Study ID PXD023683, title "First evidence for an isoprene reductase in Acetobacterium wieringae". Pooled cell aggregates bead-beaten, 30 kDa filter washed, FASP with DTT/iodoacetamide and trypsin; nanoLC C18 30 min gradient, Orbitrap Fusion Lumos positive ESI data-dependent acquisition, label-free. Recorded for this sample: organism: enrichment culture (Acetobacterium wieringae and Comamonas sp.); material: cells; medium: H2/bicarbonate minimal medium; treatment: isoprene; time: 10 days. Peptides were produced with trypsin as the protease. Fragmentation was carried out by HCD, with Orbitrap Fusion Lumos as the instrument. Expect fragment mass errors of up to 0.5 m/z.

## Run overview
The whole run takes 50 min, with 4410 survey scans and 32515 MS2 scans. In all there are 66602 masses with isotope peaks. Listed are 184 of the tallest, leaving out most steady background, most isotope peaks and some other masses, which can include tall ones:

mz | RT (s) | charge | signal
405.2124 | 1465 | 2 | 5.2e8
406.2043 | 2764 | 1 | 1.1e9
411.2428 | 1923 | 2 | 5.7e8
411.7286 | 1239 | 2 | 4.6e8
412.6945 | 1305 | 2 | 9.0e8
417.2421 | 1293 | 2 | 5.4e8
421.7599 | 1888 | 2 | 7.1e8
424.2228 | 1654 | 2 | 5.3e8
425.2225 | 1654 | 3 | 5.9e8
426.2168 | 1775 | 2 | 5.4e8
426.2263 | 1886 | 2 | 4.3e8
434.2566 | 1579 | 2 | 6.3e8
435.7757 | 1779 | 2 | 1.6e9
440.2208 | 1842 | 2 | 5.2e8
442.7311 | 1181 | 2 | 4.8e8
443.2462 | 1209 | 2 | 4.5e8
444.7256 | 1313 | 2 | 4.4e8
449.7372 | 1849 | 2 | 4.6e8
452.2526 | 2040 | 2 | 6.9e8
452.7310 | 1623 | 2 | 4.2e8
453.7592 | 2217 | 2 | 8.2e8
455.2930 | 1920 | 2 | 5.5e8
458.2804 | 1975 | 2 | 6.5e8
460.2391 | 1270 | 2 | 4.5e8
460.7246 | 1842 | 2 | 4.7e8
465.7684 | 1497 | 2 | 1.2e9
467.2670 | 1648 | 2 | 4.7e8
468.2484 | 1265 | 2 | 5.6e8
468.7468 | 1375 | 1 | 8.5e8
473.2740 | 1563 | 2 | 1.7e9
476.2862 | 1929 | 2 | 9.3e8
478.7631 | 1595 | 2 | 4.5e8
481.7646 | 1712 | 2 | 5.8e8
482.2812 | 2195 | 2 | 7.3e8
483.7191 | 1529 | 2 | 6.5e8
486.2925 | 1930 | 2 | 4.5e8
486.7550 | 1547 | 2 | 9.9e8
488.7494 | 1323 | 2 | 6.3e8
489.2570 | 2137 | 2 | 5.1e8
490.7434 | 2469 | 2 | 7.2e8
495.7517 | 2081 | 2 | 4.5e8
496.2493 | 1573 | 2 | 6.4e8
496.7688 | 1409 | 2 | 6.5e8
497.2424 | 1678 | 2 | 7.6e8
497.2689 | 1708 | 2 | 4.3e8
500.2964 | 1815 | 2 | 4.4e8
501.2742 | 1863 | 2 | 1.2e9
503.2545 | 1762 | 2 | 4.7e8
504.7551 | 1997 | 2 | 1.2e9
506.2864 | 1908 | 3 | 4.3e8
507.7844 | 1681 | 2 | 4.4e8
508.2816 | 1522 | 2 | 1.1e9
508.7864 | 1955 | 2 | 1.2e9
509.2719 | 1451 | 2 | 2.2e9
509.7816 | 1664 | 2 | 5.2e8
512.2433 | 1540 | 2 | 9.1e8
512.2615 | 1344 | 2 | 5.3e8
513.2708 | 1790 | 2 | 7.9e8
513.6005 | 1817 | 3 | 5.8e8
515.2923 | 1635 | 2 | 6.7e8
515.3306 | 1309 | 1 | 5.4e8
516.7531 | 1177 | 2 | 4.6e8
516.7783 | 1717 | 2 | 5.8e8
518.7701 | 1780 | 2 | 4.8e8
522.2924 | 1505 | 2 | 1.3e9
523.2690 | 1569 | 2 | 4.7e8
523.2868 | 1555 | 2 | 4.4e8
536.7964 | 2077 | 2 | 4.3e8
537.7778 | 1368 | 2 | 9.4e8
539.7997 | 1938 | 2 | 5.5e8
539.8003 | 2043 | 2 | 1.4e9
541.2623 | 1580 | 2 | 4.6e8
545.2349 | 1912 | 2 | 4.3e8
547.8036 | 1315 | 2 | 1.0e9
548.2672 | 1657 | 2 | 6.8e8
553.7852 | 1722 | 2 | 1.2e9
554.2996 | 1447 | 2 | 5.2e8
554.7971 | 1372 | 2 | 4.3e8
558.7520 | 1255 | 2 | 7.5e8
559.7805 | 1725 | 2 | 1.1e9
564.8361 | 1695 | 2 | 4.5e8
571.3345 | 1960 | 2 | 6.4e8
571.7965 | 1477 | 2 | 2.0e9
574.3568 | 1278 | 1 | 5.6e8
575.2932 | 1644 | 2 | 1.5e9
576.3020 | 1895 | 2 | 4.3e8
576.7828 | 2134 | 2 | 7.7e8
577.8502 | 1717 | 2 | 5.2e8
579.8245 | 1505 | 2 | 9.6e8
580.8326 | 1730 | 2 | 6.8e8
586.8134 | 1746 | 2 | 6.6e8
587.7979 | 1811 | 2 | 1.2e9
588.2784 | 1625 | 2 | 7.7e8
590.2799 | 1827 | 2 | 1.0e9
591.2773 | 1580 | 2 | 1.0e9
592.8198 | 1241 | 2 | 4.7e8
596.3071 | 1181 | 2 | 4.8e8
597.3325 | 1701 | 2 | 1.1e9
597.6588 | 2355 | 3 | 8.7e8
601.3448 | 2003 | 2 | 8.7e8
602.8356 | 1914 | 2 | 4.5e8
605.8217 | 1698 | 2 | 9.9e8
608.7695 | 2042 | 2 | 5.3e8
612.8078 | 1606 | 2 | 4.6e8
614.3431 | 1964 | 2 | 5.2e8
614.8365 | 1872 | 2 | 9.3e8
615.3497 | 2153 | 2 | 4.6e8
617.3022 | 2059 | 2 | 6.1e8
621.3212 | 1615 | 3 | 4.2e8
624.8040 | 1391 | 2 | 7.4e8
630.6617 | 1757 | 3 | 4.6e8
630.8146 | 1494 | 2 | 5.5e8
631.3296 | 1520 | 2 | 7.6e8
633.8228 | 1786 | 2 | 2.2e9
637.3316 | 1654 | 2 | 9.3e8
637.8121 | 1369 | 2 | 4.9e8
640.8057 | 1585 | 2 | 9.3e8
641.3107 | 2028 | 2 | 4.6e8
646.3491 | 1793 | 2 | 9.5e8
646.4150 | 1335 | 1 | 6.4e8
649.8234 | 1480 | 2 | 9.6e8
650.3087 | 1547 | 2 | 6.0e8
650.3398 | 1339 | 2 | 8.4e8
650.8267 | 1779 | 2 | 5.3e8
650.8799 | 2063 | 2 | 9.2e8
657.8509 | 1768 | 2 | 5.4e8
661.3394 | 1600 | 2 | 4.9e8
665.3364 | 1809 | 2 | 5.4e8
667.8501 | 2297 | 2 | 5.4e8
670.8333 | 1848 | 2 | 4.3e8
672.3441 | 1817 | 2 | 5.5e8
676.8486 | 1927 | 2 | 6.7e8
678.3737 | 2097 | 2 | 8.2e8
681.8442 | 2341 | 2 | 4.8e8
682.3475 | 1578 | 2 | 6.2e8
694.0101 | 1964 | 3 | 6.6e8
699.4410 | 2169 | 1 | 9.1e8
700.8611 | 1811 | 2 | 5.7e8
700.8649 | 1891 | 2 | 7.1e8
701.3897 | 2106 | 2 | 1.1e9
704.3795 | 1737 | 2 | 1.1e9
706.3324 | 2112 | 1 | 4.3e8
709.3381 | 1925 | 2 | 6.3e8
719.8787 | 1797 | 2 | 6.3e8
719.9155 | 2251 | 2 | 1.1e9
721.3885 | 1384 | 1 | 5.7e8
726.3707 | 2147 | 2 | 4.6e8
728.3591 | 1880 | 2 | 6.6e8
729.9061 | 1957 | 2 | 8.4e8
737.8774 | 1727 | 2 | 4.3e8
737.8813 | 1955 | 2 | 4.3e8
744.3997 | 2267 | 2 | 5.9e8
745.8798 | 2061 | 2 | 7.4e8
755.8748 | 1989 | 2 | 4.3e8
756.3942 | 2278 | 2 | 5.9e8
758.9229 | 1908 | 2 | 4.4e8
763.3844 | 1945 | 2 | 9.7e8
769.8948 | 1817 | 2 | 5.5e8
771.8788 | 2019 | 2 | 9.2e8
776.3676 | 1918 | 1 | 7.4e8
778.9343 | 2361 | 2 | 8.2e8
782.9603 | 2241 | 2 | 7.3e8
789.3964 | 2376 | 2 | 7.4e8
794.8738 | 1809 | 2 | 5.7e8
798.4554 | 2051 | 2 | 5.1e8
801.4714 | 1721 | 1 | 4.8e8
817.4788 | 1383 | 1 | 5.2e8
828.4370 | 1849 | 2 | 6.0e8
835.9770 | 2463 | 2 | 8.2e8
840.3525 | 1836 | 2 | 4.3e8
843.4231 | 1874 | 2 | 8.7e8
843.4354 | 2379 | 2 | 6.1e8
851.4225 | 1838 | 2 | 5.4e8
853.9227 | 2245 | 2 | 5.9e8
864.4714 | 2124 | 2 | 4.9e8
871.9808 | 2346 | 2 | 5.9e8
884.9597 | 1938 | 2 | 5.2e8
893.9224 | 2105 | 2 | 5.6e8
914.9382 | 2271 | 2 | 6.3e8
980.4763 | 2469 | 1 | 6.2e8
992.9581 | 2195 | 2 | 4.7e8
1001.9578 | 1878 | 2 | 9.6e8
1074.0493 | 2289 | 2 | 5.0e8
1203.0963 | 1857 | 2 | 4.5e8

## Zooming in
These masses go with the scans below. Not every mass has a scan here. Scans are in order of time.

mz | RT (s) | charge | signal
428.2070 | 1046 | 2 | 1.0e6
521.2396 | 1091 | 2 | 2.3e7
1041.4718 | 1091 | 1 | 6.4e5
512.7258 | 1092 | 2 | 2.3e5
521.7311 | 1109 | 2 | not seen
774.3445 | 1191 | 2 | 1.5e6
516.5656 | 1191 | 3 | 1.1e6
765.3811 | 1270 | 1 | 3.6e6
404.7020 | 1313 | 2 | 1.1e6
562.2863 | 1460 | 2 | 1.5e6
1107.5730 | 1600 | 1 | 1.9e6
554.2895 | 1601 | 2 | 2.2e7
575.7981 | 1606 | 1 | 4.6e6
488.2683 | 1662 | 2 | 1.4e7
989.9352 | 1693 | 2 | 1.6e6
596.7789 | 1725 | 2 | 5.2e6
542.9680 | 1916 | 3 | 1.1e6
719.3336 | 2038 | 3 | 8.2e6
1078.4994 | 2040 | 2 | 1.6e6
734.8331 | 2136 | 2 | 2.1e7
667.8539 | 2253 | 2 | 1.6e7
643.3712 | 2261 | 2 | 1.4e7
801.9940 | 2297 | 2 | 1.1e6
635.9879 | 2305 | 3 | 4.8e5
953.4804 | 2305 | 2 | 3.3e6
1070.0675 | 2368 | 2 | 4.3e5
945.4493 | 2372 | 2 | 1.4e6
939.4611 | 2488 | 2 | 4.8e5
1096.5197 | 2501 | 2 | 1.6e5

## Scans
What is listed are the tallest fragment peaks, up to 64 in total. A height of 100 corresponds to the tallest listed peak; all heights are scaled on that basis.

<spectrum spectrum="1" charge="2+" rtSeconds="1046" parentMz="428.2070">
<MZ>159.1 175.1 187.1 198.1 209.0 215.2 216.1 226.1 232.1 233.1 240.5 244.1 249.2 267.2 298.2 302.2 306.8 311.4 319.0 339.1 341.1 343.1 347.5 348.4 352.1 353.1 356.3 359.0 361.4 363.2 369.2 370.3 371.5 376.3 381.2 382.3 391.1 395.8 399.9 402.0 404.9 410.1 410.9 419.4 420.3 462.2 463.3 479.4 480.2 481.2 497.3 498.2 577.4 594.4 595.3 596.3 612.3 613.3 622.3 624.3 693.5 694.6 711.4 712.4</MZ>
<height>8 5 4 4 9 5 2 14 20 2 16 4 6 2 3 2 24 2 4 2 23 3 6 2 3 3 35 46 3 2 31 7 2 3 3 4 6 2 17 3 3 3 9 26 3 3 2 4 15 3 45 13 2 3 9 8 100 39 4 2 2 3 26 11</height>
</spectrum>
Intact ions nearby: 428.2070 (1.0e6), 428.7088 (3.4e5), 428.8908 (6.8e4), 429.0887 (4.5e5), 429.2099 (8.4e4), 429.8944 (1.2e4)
Putative peptide: GSVDQHGR
Estimated probability: 99%
Other candidates: nothing close
Annotated peaks: y1 at 175.1, y2-NH3 at 215.2, b3-H2O at 226.1, y2 at 232.1, b3 at 244.1, y5(2+) at 306.8, y6(2+) at 356.3, y3 at 369.2, y3 13C at 370.3, y7(2+) at 399.9, precursor-H2O(2+) at 419.4, y4-NH3 at 480.2, y4-NH3 13C at 481.2, y4 at 497.3, y4 13C at 498.2, y5-H2O at 594.4, y5-NH3 at 595.3, y5 at 612.3, y5 13C at 613.3, b6 at 624.3, y6 at 711.4, y6 13C at 712.4

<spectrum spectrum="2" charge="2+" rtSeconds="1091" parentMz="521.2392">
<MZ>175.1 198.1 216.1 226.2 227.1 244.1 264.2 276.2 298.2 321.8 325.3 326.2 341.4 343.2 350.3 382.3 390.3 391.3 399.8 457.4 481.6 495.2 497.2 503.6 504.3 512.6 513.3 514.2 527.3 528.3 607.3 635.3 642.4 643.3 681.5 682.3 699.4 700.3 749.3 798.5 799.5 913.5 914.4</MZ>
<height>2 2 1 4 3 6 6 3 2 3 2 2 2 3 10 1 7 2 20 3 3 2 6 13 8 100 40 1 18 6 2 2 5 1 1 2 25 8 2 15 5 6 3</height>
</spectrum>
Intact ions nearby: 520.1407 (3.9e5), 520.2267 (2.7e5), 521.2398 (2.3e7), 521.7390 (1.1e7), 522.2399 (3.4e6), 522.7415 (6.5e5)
Putative peptide: QDVGDHNTR
Estimated probability: 99%
Other candidates: nothing close
Annotated peaks: y1 at 175.1, a2 at 216.1, b2-H2O at 226.2, b2 at 244.1, y4(2+) at 264.2, y2 at 276.2, y5(2+) at 321.8, b3-NH3 at 326.2, b3 at 343.2, y6(2+) at 350.3, y3 at 390.3, y3 13C at 391.3, y7(2+) at 399.8, y8(2+) at 457.4, b5-H2O at 497.2, precursor-H2O(2+) at 512.6, y4 at 527.3, y4 13C at 528.3, b6-NH3 at 635.3, y5 at 642.4, y5 13C at 643.3, y6-NH3 at 682.3, y6 at 699.4, y6 13C at 700.3, y7 at 798.5, y7 13C at 799.5, y8 at 913.5, y8 13C at 914.4

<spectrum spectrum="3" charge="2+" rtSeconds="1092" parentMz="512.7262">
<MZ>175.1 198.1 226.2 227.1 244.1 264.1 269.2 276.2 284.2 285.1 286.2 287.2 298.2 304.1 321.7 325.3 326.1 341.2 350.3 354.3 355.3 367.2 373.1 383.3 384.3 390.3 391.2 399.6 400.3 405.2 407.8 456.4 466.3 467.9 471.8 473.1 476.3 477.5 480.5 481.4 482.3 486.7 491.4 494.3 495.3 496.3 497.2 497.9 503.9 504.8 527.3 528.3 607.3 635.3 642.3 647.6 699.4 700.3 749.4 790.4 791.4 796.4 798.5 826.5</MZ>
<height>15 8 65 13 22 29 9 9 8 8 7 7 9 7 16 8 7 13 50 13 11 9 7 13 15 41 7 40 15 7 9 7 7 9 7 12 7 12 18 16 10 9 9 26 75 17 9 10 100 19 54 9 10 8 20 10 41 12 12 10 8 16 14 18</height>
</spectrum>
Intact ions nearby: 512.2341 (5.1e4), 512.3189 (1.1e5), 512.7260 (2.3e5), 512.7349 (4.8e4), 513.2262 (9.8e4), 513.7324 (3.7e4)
Relative to scan 2, this peptide measures about 17.03 Da lighter. Recurring here: that scan's y2, y3, y4, y5, y5(2+), y6, y6(2+) and y7. Shifted by that mass: scan 2's b2 to 227.1.
Putative peptide: (pyro)-QDVGDHNTR
Estimated probability: 99%
Other candidates: nothing close
Annotated peaks: y1 at 175.1, b2 at 227.1, y2 at 276.2, a3 at 298.2, y5(2+) at 321.7, y6(2+) at 350.3, b4 at 383.3, y3 at 390.3, y3 13C at 391.2, precursor-H2O(2+) at 503.9, y4 at 527.3, y4 13C at 528.3, b6 at 635.3, y5 at 642.3, y6 at 699.4, y6 13C at 700.3, b7 at 749.4, y7 at 798.5

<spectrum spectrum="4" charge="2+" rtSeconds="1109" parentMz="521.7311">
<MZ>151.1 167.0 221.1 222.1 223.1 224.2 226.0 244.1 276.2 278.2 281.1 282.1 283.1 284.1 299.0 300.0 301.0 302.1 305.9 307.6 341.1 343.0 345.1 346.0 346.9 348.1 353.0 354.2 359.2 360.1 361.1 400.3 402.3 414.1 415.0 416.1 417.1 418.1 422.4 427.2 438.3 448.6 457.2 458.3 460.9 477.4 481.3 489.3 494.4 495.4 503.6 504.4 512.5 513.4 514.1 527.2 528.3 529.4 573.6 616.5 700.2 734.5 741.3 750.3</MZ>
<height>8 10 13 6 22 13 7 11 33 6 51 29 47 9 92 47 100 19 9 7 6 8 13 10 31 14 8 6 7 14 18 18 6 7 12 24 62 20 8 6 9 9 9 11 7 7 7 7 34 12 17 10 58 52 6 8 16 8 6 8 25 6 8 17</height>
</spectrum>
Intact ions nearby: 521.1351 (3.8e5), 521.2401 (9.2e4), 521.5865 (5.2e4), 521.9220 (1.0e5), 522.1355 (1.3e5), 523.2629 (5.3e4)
Compared with scan 2, the neutral mass is about 0.98 Da heavier. The peaks in common include that scan's b2, b3 and y2.
Putative peptide: QDVGDHN(deam)TR
Estimated probability: 90%
Other candidates: nothing close
Annotated peaks: b2-H2O at 226.0, b2 at 244.1, y2 at 276.2, b3 at 343.0, b4 or y7(2+) at 400.3, precursor-H2O(2+) at 512.5, y4 at 528.3, y6 at 700.2, b7-NH3 at 750.3

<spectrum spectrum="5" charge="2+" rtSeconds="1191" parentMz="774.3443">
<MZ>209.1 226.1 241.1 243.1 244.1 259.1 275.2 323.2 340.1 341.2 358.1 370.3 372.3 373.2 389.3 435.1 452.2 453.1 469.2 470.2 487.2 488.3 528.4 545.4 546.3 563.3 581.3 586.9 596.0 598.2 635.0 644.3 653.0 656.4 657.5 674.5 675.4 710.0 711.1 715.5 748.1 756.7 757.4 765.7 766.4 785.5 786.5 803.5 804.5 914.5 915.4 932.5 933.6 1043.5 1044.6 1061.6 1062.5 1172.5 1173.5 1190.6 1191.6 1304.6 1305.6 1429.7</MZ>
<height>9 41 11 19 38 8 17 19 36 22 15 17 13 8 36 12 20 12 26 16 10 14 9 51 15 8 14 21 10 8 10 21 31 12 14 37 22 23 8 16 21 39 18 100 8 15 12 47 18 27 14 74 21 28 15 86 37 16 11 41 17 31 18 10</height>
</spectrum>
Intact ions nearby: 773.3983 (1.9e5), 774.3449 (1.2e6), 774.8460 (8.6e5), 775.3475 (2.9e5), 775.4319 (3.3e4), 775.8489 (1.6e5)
Putative peptide: ENNEEEEEGVNKK
Estimated probability: 99%
Other candidates: nothing close
Annotated peaks: b2-H2O at 226.1, b2 at 244.1, y2 at 275.2, b3-H2O at 340.1, b3 at 358.1, y3-NH3 at 372.3, y3 at 389.3, b4-H2O at 469.2, b4 at 487.2, y4 at 488.3, y5-NH3 at 528.4, y5 at 545.4, y5 13C at 546.3, y10(2+) at 596.0, b5-H2O at 598.2, y11(2+) at 653.0, y6-H2O at 656.4, y6 at 674.5, y12(2+) at 710.0, precursor-H2O(2+) at 765.7, y7-H2O at 785.5, y7 at 803.5, y7 13C at 804.5, y8-H2O at 914.5, y8-H2O 13C at 915.4, y8 at 932.5, y8 13C at 933.6, y9 at 1061.6, y9 13C at 1062.5, y10-H2O at 1172.5, y10 at 1190.6, y10 13C at 1191.6, y11 at 1304.6, y11 13C at 1305.6

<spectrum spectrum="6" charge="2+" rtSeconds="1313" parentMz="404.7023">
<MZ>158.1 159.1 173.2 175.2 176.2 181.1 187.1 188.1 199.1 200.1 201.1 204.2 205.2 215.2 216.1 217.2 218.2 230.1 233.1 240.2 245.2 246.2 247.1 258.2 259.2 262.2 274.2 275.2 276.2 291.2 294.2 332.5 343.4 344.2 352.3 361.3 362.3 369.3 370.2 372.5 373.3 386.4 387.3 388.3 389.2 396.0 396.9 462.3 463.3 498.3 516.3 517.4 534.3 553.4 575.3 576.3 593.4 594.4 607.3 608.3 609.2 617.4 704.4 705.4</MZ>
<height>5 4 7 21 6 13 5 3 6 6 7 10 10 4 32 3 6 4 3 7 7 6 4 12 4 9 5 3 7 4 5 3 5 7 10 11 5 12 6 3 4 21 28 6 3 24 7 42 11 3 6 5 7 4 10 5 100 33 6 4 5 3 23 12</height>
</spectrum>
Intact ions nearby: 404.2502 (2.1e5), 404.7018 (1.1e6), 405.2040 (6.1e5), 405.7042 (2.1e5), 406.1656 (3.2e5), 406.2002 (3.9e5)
Putative peptide: SQMTVSR
Estimated probability: 95%
Other candidates: nothing close
Annotated peaks: y1 at 175.2, b2-NH3 at 199.1, b2 at 216.1, y2-NH3 at 245.2, y2 at 262.2, y3-NH3 at 344.2, y6-H2O(2+) at 352.3, y3 at 361.3, precursor-H2O(2+) at 396.0, y4 at 462.3, y4 13C at 463.3, y5-H2O at 575.3, y5 at 593.4, y5 13C at 594.4, y6-NH3 at 704.4, y6-NH3 13C at 705.4

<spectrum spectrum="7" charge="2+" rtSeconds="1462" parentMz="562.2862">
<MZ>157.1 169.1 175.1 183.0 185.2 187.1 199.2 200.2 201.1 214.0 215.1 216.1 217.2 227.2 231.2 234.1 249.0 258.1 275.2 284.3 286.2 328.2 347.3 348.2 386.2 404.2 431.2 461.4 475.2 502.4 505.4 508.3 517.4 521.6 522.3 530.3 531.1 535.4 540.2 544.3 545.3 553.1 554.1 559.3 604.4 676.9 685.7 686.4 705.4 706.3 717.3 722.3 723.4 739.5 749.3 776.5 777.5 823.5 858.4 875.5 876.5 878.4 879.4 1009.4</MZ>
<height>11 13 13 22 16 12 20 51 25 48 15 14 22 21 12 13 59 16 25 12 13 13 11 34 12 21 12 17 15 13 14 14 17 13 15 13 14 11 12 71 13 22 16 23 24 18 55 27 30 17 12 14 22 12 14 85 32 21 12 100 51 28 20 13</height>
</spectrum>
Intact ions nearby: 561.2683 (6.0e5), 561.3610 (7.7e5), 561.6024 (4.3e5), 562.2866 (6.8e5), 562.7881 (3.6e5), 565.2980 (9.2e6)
Putative peptide: TM(ox)VATSIEQK
Estimated probability: 99%
Other candidates: nothing close
Annotated peaks: b2-H2O at 231.2, b2 at 249.0, y2-NH3 at 258.1, y2 at 275.2, b3 at 348.2, y3-H2O at 386.2, y3 at 404.2, y4 at 517.4, y5 at 604.4, y6 at 705.4, y6 13C at 706.3, y7 at 776.5, y7 13C at 777.5, y8-NH3 at 858.4, y8 at 875.5, y8 13C at 876.5

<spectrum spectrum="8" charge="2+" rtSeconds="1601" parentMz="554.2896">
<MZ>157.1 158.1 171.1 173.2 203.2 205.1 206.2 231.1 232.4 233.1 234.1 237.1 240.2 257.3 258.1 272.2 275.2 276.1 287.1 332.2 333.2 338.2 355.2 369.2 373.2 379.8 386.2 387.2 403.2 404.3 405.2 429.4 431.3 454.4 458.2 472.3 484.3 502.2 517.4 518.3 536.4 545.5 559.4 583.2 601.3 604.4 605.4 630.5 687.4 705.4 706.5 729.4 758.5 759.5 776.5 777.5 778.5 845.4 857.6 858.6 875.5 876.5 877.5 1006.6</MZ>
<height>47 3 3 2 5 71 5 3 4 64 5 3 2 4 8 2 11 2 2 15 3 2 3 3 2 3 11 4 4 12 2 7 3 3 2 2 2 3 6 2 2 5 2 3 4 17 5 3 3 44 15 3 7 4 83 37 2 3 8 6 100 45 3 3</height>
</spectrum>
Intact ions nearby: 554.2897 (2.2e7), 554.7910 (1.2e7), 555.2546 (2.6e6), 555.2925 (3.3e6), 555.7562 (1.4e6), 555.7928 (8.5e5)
Compared with scan 7, the neutral mass is about 15.99 Da lighter. Shared peaks include that scan's y2, y3, y4, y5, y6, y7 and y8. Shifted by that mass: scan 7's b2 to 233.1, b3 to 332.2.
Putative peptide: TMVATSIEQK
Estimated probability: 99%
Other candidates: nothing close
Annotated peaks: a2 at 205.1, b2 at 233.1, y2-H2O at 257.3, y2-NH3 at 258.1, y2 at 275.2, b3 at 332.2, y3-H2O or b4-NH3 at 386.2, b4 at 403.2, y3 at 404.3, y3 13C at 405.2, y4 at 517.4, y4 13C at 518.3, y5 at 604.4, y5 13C at 605.4, y6 at 705.4, y6 13C at 706.5, y7-H2O at 758.5, y7 at 776.5, y7 13C at 777.5, y8-H2O at 857.6, y8 at 875.5, y8 13C at 876.5, y9 at 1006.6

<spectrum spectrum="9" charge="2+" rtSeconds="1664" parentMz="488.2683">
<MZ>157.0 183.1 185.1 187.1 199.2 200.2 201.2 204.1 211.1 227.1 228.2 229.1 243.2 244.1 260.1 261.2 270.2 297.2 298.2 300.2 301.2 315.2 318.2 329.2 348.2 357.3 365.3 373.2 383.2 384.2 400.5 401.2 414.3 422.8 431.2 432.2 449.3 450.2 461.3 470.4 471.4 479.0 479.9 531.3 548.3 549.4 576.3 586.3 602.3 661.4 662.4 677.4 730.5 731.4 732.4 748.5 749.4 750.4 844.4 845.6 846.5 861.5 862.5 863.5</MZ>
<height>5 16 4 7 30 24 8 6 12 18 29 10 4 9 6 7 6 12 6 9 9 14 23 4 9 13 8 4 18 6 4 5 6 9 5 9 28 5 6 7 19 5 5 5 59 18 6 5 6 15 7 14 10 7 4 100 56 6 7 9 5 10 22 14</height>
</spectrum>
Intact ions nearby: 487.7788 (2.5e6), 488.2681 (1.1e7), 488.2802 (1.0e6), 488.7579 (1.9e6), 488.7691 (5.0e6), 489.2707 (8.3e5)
Putative peptide: LNSIVMNGK
Estimated probability: 99%
Other candidates: nothing close
Annotated peaks: y2-NH3 at 187.1, y2 at 204.1, b2-NH3 at 211.1, b2 at 228.2, b3-H2O at 297.2, y3-H2O at 300.2, y3-NH3 at 301.2, b3 at 315.2, y3 at 318.2, y4-H2O at 431.2, y4-NH3 or y8(2+) at 432.2, y4 at 449.3, y4 13C at 450.2, y5-NH3 at 531.3, y5 at 548.3, y5 13C at 549.4, y6 at 661.4, y6 13C at 662.4, y7-H2O at 730.5, y7 at 748.5, y7 13C at 749.4, y8-H2O at 844.4, y8 at 862.5, y8 13C at 863.5

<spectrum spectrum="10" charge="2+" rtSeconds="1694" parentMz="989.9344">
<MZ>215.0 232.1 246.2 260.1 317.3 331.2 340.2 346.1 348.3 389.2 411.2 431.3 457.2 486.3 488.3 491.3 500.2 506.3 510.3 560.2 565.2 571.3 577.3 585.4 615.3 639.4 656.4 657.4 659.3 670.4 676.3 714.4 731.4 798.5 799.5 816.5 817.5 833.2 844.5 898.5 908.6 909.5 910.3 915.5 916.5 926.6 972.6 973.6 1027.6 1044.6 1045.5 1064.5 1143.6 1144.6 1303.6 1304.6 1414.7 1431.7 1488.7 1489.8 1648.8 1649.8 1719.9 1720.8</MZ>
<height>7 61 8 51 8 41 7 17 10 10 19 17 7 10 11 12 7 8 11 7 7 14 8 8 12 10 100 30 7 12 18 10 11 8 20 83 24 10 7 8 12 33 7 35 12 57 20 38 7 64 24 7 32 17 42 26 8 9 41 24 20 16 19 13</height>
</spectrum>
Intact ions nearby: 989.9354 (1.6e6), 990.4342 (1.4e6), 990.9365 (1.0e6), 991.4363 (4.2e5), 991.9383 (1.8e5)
Putative peptide: C(cam)VAC(cam)GQC(cam)VEVC(cam)PQNAVK
Estimated probability: 99%
Other candidates: nothing close
Annotated peaks: a2 at 232.1, y2 at 246.2, b2 at 260.1, y3 at 317.3, b3 at 331.2, y4 at 431.3, b4 at 491.3, y6-NH3 at 639.4, y6 at 656.4, y6 13C at 657.4, b6-NH3 at 659.3, b6 at 676.3, y7-H2O at 798.5, y7-NH3 at 799.5, y7 at 816.5, y7 13C at 817.5, y8-NH3 at 898.5, y8 at 915.5, y8 13C at 916.5, y9-NH3 at 1027.6, y9 at 1044.6, y9 13C at 1045.5, b9 at 1064.5, y10 at 1143.6, y10 13C at 1144.6, y11 at 1303.6, y11 13C at 1304.6, y12-NH3 at 1414.7, y12 at 1431.7, y13 at 1488.7, y13 13C at 1489.8, y14 at 1648.8, y14 13C at 1649.8, y15 at 1719.9, y15 13C at 1720.8

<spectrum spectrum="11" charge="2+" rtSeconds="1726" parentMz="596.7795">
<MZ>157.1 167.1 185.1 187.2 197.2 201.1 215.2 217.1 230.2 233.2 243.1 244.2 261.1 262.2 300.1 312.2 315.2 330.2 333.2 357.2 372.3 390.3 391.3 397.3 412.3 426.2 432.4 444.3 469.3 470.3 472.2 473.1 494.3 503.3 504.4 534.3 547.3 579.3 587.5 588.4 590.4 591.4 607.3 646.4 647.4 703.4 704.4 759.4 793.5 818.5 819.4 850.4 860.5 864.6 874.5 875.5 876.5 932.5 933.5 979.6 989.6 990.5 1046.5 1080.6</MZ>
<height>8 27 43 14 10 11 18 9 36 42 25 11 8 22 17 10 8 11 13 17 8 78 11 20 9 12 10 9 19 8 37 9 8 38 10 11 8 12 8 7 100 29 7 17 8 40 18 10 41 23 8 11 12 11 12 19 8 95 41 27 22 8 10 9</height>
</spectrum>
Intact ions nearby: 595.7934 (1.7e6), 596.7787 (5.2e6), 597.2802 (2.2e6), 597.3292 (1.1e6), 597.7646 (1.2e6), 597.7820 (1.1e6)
Putative peptide: EMGGDISIGADK
Estimated probability: 99%
Other candidates: nothing close
Annotated peaks: a2 at 233.2, b2-H2O at 243.1, b2 at 261.1, y2 at 262.2, b3-H2O at 300.1, y3-H2O at 315.2, y3 at 333.2, b4-H2O at 357.2, y4-H2O at 372.3, y4 at 390.3, y4 13C at 391.3, b5-H2O at 472.2, b5-H2O 13C at 473.1, y5 at 503.3, y5 13C at 504.4, y6 at 590.4, y6 13C at 591.4, y7 at 703.4, y7 13C at 704.4, y8 at 818.5, y8 13C at 819.4, b9 at 860.5, y9 at 875.5, y9 13C at 876.5, y10 at 932.5, y10 13C at 933.5, b11 at 1046.5

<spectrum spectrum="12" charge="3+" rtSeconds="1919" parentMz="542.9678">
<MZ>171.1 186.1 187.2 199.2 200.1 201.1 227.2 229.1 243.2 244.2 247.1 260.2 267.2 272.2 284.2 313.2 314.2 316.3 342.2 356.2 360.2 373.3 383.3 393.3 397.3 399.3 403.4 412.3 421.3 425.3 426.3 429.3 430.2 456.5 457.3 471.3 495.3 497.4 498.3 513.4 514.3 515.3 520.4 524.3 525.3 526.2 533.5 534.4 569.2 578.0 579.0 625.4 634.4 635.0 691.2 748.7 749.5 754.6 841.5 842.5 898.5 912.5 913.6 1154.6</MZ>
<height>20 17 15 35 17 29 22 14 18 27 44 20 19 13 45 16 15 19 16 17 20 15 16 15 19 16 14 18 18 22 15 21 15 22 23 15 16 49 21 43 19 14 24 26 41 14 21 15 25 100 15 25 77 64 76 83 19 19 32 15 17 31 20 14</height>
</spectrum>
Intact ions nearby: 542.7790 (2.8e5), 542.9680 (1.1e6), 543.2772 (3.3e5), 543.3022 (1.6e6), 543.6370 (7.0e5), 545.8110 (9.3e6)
Putative peptide: MDIIELASEKPKPR
Estimated probability: 99%
Other candidates: nothing close
Annotated peaks: b2-H2O at 229.1, b2 at 247.1, y2 at 272.2, y5(2+) at 313.2, b3-H2O at 342.2, b3 at 360.2, y3-NH3 at 383.3, y7(2+) at 421.3, y8(2+) at 457.3, y4 at 497.4, y4 13C at 498.3, y9(2+) at 513.4, y10(2+) at 578.0, y5 at 625.4, y11(2+) at 634.4, y12(2+) at 691.2, y13(2+) at 748.7, y6 at 754.6, y7 at 841.5, y7 13C at 842.5, y8 at 912.5, y8 13C at 913.6, y10 at 1154.6

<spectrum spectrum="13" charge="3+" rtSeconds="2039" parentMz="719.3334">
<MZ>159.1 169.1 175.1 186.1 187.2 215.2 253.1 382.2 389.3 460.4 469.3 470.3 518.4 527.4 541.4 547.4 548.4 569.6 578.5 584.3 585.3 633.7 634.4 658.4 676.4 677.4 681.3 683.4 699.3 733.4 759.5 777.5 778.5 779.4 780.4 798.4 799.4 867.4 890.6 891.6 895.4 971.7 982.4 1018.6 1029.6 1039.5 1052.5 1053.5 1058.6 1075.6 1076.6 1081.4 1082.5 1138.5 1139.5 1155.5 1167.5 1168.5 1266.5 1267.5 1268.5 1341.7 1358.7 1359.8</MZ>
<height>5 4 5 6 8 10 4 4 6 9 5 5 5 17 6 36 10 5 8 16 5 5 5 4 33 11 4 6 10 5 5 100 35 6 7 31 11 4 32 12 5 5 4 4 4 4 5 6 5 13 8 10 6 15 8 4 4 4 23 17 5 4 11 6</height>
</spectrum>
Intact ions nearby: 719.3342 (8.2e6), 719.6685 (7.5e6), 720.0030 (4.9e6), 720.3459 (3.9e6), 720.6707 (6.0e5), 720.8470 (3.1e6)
Putative peptide: VDSDEHDPWGQITESATIR
Estimated probability: 99%
Other candidates: nothing close
Annotated peaks: imm(W) at 159.1, y1 at 175.1, a2 at 187.2, b2 at 215.2, y3 at 389.3, y4 at 460.4, b9(2+) at 541.4, y5 at 547.4, y5 13C at 548.4, b11(2+) at 633.7, y6-H2O at 658.4, y6 at 676.4, y6 13C at 677.4, b6 at 683.4, y7-H2O at 759.5, y7 at 777.5, y7 13C at 778.5, b7-H2O at 780.4, b7 at 798.4, b7 13C at 799.4, a8 at 867.4, y8 at 890.6, y8 13C at 891.6, b8 at 895.4, y17(2+) at 971.7, y9 at 1018.6, y10-NH3 at 1058.6, y10 at 1075.6, y10 13C at 1076.6, b9 at 1081.4, b9 13C at 1082.5, b10 at 1138.5, b10 13C at 1139.5, b11 at 1266.5, b11 13C at 1267.5, y12-NH3 at 1341.7, y12 at 1358.7, y12 13C at 1359.8

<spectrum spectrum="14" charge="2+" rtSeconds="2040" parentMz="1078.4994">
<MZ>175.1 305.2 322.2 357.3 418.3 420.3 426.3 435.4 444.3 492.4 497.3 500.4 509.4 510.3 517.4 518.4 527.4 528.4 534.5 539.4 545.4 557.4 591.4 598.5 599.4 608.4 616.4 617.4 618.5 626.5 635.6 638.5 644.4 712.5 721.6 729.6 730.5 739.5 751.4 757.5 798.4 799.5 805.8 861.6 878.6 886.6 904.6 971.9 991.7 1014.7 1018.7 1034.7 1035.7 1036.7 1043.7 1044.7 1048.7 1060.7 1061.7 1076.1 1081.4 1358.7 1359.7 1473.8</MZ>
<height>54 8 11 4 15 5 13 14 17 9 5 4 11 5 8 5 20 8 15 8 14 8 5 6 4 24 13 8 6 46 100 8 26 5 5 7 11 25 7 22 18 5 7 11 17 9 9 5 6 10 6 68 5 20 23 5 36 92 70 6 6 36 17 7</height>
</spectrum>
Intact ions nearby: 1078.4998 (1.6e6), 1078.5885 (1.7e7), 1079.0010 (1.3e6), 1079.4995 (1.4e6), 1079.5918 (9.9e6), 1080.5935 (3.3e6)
The same neutral mass as scan 13, in a different charge state and at about the same time. Shared peaks include scan 13's b7, b9, y1, y9 and y12.
Putative peptide: VDSDEHDPWGQITESATIR
Estimated probability: 90%
Other candidates: nothing close
Annotated peaks: y1 at 175.1, b7 at 798.4, b7 13C at 799.5, y15-H2O(2+) at 861.6, y9 at 1018.7, b9 at 1081.4, y12 at 1358.7, y12 13C at 1359.7, y13 at 1473.8

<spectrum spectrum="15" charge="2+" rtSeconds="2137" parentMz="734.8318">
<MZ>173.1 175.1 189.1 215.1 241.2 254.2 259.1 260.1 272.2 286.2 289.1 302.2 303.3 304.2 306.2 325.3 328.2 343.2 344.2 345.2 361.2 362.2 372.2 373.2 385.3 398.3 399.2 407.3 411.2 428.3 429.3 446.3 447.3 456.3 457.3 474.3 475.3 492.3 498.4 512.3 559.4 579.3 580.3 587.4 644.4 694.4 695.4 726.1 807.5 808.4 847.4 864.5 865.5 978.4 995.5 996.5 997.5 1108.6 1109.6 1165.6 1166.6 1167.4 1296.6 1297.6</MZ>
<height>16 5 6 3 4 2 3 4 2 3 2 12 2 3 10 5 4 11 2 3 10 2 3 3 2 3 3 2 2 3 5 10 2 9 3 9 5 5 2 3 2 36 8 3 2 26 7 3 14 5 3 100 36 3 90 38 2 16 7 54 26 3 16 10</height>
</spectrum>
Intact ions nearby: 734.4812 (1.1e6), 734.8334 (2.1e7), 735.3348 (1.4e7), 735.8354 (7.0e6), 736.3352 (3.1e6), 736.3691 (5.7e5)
Putative peptide: TAMGLMGLDSGEMR
Estimated probability: 99%
Other candidates: nothing close
Annotated peaks: b2 at 173.1, y1 at 175.1, b3-H2O at 286.2, y2-NH3 at 289.1, b3 at 304.2, y2 at 306.2, b4-H2O at 343.2, b4 at 361.2, b4 13C at 362.2, a5 at 446.3, b5-H2O at 456.3, b5 at 474.3, y4 at 492.3, y9(2+) at 498.4, y5 at 579.3, y5 13C at 580.3, b6-H2O at 587.4, b7-H2O at 644.4, y6 at 694.4, y6 13C at 695.4, y7 at 807.5, y7 13C at 808.4, y8-NH3 at 847.4, y8 at 864.5, y8 13C at 865.5, y9-NH3 at 978.4, y9 at 995.5, y9 13C at 996.5, y10 at 1108.6, y10 13C at 1109.6, y11 at 1165.6, y11 13C at 1166.6, y12 at 1296.6, y12 13C at 1297.6

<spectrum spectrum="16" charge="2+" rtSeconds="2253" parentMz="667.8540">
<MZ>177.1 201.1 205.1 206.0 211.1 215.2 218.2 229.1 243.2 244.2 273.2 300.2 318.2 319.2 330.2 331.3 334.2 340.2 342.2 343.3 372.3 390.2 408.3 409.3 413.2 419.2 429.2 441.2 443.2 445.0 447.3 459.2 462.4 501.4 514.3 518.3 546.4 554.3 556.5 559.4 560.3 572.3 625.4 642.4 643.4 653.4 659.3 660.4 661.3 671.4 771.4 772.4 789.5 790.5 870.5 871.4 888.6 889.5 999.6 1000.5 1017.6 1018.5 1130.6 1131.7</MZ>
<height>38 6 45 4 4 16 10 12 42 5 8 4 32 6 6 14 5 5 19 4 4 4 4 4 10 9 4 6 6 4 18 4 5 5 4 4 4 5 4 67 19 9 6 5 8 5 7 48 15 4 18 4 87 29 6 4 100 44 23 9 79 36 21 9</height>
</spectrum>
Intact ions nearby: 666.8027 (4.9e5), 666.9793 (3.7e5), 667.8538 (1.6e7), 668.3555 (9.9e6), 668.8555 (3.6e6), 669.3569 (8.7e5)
Putative peptide: GFLEVETPMLAK
Estimated probability: 99%
Other candidates: nothing close
Annotated peaks: a2 at 177.1, y2-NH3 at 201.1, b2 at 205.1, y2 at 218.2, b3-H2O at 300.2, b3 at 318.2, y3 at 331.3, a4 at 419.2, b4-H2O at 429.2, b4 at 447.3, y4 at 462.4, a5 at 518.3, b5 at 546.4, y5 at 559.4, y5 13C at 560.3, y6-H2O at 642.4, y6-NH3 at 643.4, y6 at 660.4, y6 13C at 661.3, y7-H2O at 771.4, y7 at 789.5, y7 13C at 790.5, y8-H2O at 870.5, y8 at 888.6, y8 13C at 889.5, y9-H2O at 999.6, y9 at 1017.6, y9 13C at 1018.5, y10 at 1130.6, y10 13C at 1131.7

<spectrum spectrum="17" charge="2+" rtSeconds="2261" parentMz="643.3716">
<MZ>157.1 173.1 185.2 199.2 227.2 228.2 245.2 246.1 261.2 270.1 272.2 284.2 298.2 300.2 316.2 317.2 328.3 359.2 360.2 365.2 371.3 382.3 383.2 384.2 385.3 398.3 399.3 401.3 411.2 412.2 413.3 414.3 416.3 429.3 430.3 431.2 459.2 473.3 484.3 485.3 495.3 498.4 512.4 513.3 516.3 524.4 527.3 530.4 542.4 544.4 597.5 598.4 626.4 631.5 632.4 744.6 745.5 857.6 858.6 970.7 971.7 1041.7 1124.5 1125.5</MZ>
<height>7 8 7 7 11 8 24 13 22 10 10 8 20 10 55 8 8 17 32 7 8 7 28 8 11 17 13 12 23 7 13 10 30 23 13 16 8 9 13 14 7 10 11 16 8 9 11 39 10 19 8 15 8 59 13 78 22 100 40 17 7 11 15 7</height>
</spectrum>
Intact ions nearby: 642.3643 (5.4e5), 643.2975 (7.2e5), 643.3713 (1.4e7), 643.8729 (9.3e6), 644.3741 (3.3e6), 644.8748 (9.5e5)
Putative peptide: EDAILLTGLVNK
Estimated probability: 99%
Other candidates: nothing close
Annotated peaks: b2-H2O at 227.2, b2 at 245.2, y2 at 261.2, b3-H2O at 298.2, b3 at 316.2, y3 at 360.2, a4 at 401.3, b4-H2O at 411.2, b4 at 429.3, y4 at 473.3, y5-H2O at 512.4, b5-H2O at 524.4, y5 at 530.4, b5 at 542.4, y6 at 631.5, y6 13C at 632.4, y7 at 744.6, y7 13C at 745.5, y8 at 857.6, y8 13C at 858.6, y9 at 970.7, y9 13C at 971.7, y10 at 1041.7

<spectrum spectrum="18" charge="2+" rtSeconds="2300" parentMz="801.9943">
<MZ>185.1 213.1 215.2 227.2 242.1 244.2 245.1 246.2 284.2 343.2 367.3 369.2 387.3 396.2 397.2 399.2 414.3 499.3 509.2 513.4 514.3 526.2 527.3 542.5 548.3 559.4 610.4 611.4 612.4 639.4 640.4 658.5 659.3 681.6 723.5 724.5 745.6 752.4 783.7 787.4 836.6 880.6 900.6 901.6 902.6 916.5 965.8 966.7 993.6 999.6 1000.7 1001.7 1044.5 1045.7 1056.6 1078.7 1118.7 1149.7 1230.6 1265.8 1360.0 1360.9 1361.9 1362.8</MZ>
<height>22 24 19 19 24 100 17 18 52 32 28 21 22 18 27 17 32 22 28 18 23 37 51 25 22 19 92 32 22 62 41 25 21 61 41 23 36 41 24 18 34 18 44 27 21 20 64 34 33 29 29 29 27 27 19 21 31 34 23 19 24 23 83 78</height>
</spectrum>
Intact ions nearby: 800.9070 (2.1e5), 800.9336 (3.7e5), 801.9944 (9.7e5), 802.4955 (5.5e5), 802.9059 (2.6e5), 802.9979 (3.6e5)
Putative peptide: IKPDAIEILPGLVPK
Estimated probability: 99%
Other candidates: nothing close
Annotated peaks: y2-NH3 at 227.2, b2 at 242.1, y2 at 244.2, y3 at 343.2, y5 at 513.4, y6 at 610.4, y6 13C at 611.4, y13(2+) at 681.6, y7 at 723.5, y7 13C at 724.5, y14(2+) at 745.6, y8 at 836.6, b8 at 880.6, y9 at 965.8, y9 13C at 966.7, b9 at 993.6, y10 at 1078.7, y11 at 1149.7, b13 at 1360.0, b13 13C at 1360.9, y13 at 1361.9, y13 13C at 1362.8

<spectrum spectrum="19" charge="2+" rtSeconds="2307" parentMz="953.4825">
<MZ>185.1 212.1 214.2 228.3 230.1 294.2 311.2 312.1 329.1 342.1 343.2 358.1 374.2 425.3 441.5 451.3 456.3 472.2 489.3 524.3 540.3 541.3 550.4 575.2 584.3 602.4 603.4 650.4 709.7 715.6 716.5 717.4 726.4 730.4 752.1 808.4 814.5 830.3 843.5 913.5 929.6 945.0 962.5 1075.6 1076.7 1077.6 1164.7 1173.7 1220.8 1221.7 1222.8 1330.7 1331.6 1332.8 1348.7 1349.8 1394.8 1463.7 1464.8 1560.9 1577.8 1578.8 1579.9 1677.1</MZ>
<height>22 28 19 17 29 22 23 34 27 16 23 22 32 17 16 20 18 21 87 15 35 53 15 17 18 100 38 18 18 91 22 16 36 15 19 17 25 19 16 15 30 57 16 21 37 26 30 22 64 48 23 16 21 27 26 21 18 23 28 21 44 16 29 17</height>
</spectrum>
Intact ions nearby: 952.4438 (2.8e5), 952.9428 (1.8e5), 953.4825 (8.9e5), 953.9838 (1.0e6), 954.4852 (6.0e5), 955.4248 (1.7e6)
Putative peptide: QTVNDQGSFDVIIDNIK
Estimated probability: 99%
Other candidates: nothing close
Annotated peaks: b2-H2O at 212.1, b2 at 230.1, b3-H2O at 311.2, b3 at 329.1, y3 at 374.2, b4-H2O at 425.3, y8-H2O(2+) at 456.3, y4-NH3 at 472.2, y4 at 489.3, b5-H2O at 540.3, b5-NH3 at 541.3, y5-H2O at 584.3, y5 at 602.4, y5 13C at 603.4, y6 at 715.6, y6 13C at 716.5, y7 at 814.5, b8 at 830.3, y8 at 929.6, y9 at 1076.7, y9 13C at 1077.6, y11 at 1220.8, y11 13C at 1221.7, y12 at 1348.7, y12 13C at 1349.8, y13 at 1463.7, y14 at 1577.8, y14 13C at 1578.8

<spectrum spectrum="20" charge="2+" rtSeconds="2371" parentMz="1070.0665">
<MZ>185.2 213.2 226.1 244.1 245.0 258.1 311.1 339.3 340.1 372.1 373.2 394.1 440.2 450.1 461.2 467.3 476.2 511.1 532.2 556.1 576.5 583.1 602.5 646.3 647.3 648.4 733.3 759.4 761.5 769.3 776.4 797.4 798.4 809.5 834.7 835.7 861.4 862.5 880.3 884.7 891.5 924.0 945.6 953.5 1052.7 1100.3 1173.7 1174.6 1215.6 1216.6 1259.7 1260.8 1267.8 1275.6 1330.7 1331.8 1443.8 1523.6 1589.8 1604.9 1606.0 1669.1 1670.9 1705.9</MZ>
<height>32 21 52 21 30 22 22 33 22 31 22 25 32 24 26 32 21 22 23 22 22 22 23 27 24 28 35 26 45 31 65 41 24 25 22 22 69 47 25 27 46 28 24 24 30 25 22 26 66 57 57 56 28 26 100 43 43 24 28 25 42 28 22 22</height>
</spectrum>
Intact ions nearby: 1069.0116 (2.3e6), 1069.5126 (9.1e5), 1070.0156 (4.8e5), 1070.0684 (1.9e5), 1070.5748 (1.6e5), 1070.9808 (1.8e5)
Putative peptide: VIEEPQLAGDILPM(ox)DELLK
Estimated probability: 90%
Other candidates: nothing close
Annotated peaks: a2 at 185.2, b2 at 213.2, b7 at 809.5, y7 at 861.4, y7 13C at 862.5, b10 at 1052.7, y11 at 1259.7, y11 13C at 1260.8, y12 at 1330.7, y12 13C at 1331.8, y13 at 1443.8

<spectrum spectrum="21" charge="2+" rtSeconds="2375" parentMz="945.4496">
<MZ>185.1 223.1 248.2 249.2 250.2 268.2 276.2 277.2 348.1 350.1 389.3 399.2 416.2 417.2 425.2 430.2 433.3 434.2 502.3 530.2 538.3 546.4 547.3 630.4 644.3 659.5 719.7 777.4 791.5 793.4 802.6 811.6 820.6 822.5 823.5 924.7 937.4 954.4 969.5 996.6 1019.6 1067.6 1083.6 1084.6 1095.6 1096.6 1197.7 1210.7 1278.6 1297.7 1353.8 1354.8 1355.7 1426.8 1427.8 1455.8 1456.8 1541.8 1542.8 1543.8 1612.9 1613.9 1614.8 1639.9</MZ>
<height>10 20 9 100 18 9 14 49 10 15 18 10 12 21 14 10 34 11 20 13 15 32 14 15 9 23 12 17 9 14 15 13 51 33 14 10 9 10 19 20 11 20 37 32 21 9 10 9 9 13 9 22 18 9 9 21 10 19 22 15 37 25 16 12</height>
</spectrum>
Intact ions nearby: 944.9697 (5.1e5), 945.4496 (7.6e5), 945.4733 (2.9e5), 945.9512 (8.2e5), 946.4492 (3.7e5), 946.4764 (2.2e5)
Putative peptide: SYPSTGSDGNFFQILEK
Estimated probability: 99%
Other candidates: nothing close
Annotated peaks: a2 at 223.1, y2 at 276.2, b3 at 348.1, y3 at 389.3, b4-H2O at 417.2, y4 at 502.3, y5 at 630.4, y6 at 777.4, y15-H2O(2+) at 811.6, y15(2+) at 820.6, y7 at 924.7, y9 at 1095.6, y9 13C at 1096.6, y10 at 1210.7, y11 at 1297.7, y12 at 1354.8, y12 13C at 1355.7, y13 at 1455.8, y13 13C at 1456.8, y14 at 1542.8, y14 13C at 1543.8, y15 at 1639.9

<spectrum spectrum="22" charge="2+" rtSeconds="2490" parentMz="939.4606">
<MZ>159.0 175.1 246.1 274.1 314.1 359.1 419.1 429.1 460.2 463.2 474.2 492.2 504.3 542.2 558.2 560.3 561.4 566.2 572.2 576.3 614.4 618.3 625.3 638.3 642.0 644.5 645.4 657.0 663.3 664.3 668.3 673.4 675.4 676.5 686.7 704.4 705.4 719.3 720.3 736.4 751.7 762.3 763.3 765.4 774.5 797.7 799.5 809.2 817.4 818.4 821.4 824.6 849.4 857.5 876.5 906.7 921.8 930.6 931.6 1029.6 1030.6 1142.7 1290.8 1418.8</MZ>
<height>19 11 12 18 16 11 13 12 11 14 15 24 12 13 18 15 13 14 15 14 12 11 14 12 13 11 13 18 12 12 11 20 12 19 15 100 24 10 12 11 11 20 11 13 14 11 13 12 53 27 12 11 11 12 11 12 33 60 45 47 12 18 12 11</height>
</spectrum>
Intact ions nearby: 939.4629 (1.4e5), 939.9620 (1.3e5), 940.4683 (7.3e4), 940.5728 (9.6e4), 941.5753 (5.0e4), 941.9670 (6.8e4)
Putative peptide: WSGEEFLVILPDTDEK
Estimated probability: 99%
Other candidates: nothing close
Annotated peaks: a2 at 246.1, b2 at 274.1, b4 at 460.2, y4 at 492.2, y11(2+) at 645.4, y6 at 704.4, y6 13C at 705.4, b6 at 736.4, y13(2+) at 774.5, y7 at 817.4, y7 13C at 818.4, a7 at 821.4, b7 at 849.4, y9 at 1029.6, y9 13C at 1030.6, y10 at 1142.7, y12 at 1418.8

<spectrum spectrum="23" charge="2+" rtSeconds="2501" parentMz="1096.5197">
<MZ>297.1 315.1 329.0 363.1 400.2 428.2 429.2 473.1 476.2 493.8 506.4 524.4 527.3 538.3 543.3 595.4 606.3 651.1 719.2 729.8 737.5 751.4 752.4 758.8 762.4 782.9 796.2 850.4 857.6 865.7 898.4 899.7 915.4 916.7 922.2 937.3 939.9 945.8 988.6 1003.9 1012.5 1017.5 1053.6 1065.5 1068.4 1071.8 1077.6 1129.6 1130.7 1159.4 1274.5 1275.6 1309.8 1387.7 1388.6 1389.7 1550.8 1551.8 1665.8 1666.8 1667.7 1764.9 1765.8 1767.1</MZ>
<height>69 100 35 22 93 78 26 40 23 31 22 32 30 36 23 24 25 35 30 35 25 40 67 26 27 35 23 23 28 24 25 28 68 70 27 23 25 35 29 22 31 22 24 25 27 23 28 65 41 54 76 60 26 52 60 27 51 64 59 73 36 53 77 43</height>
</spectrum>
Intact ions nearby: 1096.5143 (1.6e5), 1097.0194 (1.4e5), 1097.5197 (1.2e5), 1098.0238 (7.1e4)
Putative peptide: VTNIVDYLDEDYTLEDFK
Estimated probability: 99%
Other candidates: nothing close
Annotated peaks: b3-H2O at 297.1, b3 at 315.1, b4 at 428.2, b4 13C at 429.2, b5 at 527.3, y4 at 538.3, y5 at 651.1, y6 at 752.4, y7-NH3 at 898.4, y7 at 915.4, y15(2+) at 939.9, y9 at 1159.4, y10 at 1274.5, y10 13C at 1275.6, y11 at 1387.7, y12 at 1550.8, y13 at 1665.8, y13 13C at 1666.8, y14 at 1764.9, b15-H2O at 1765.8

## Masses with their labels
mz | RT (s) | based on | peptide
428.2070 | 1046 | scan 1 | GSVDQHGR
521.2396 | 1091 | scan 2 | QDVGDHNTR
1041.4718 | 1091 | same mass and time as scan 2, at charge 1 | QDVGDHNTR
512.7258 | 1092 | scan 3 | (pyro)-QDVGDHNTR
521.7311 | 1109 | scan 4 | QDVGDHN(deam)TR
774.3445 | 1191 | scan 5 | ENNEEEEEGVNKK
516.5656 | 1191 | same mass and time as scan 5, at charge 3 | ENNEEEEEGVNKK
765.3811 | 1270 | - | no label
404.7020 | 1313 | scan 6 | SQMTVSR
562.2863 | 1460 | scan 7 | TM(ox)VATSIEQK
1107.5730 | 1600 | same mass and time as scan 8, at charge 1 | TMVATSIEQK
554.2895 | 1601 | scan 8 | TMVATSIEQK
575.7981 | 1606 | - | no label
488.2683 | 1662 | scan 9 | LNSIVMNGK
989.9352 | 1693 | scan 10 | C(cam)VAC(cam)GQC(cam)VEVC(cam)PQNAVK
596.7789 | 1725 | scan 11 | EMGGDISIGADK
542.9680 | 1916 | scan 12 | MDIIELASEKPKPR
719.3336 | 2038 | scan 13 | VDSDEHDPWGQITESATIR
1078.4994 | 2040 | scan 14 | VDSDEHDPWGQITESATIR
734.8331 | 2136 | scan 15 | TAMGLMGLDSGEMR
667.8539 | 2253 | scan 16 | GFLEVETPMLAK
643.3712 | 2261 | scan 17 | EDAILLTGLVNK
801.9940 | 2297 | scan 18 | IKPDAIEILPGLVPK
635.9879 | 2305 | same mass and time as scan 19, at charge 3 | QTVNDQGSFDVIIDNIK
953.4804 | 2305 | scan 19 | QTVNDQGSFDVIIDNIK
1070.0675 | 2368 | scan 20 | VIEEPQLAGDILPM(ox)DELLK
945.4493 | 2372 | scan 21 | SYPSTGSDGNFFQILEK
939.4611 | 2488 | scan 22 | WSGEEFLVILPDTDEK
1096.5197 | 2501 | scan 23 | VTNIVDYLDEDYTLEDFK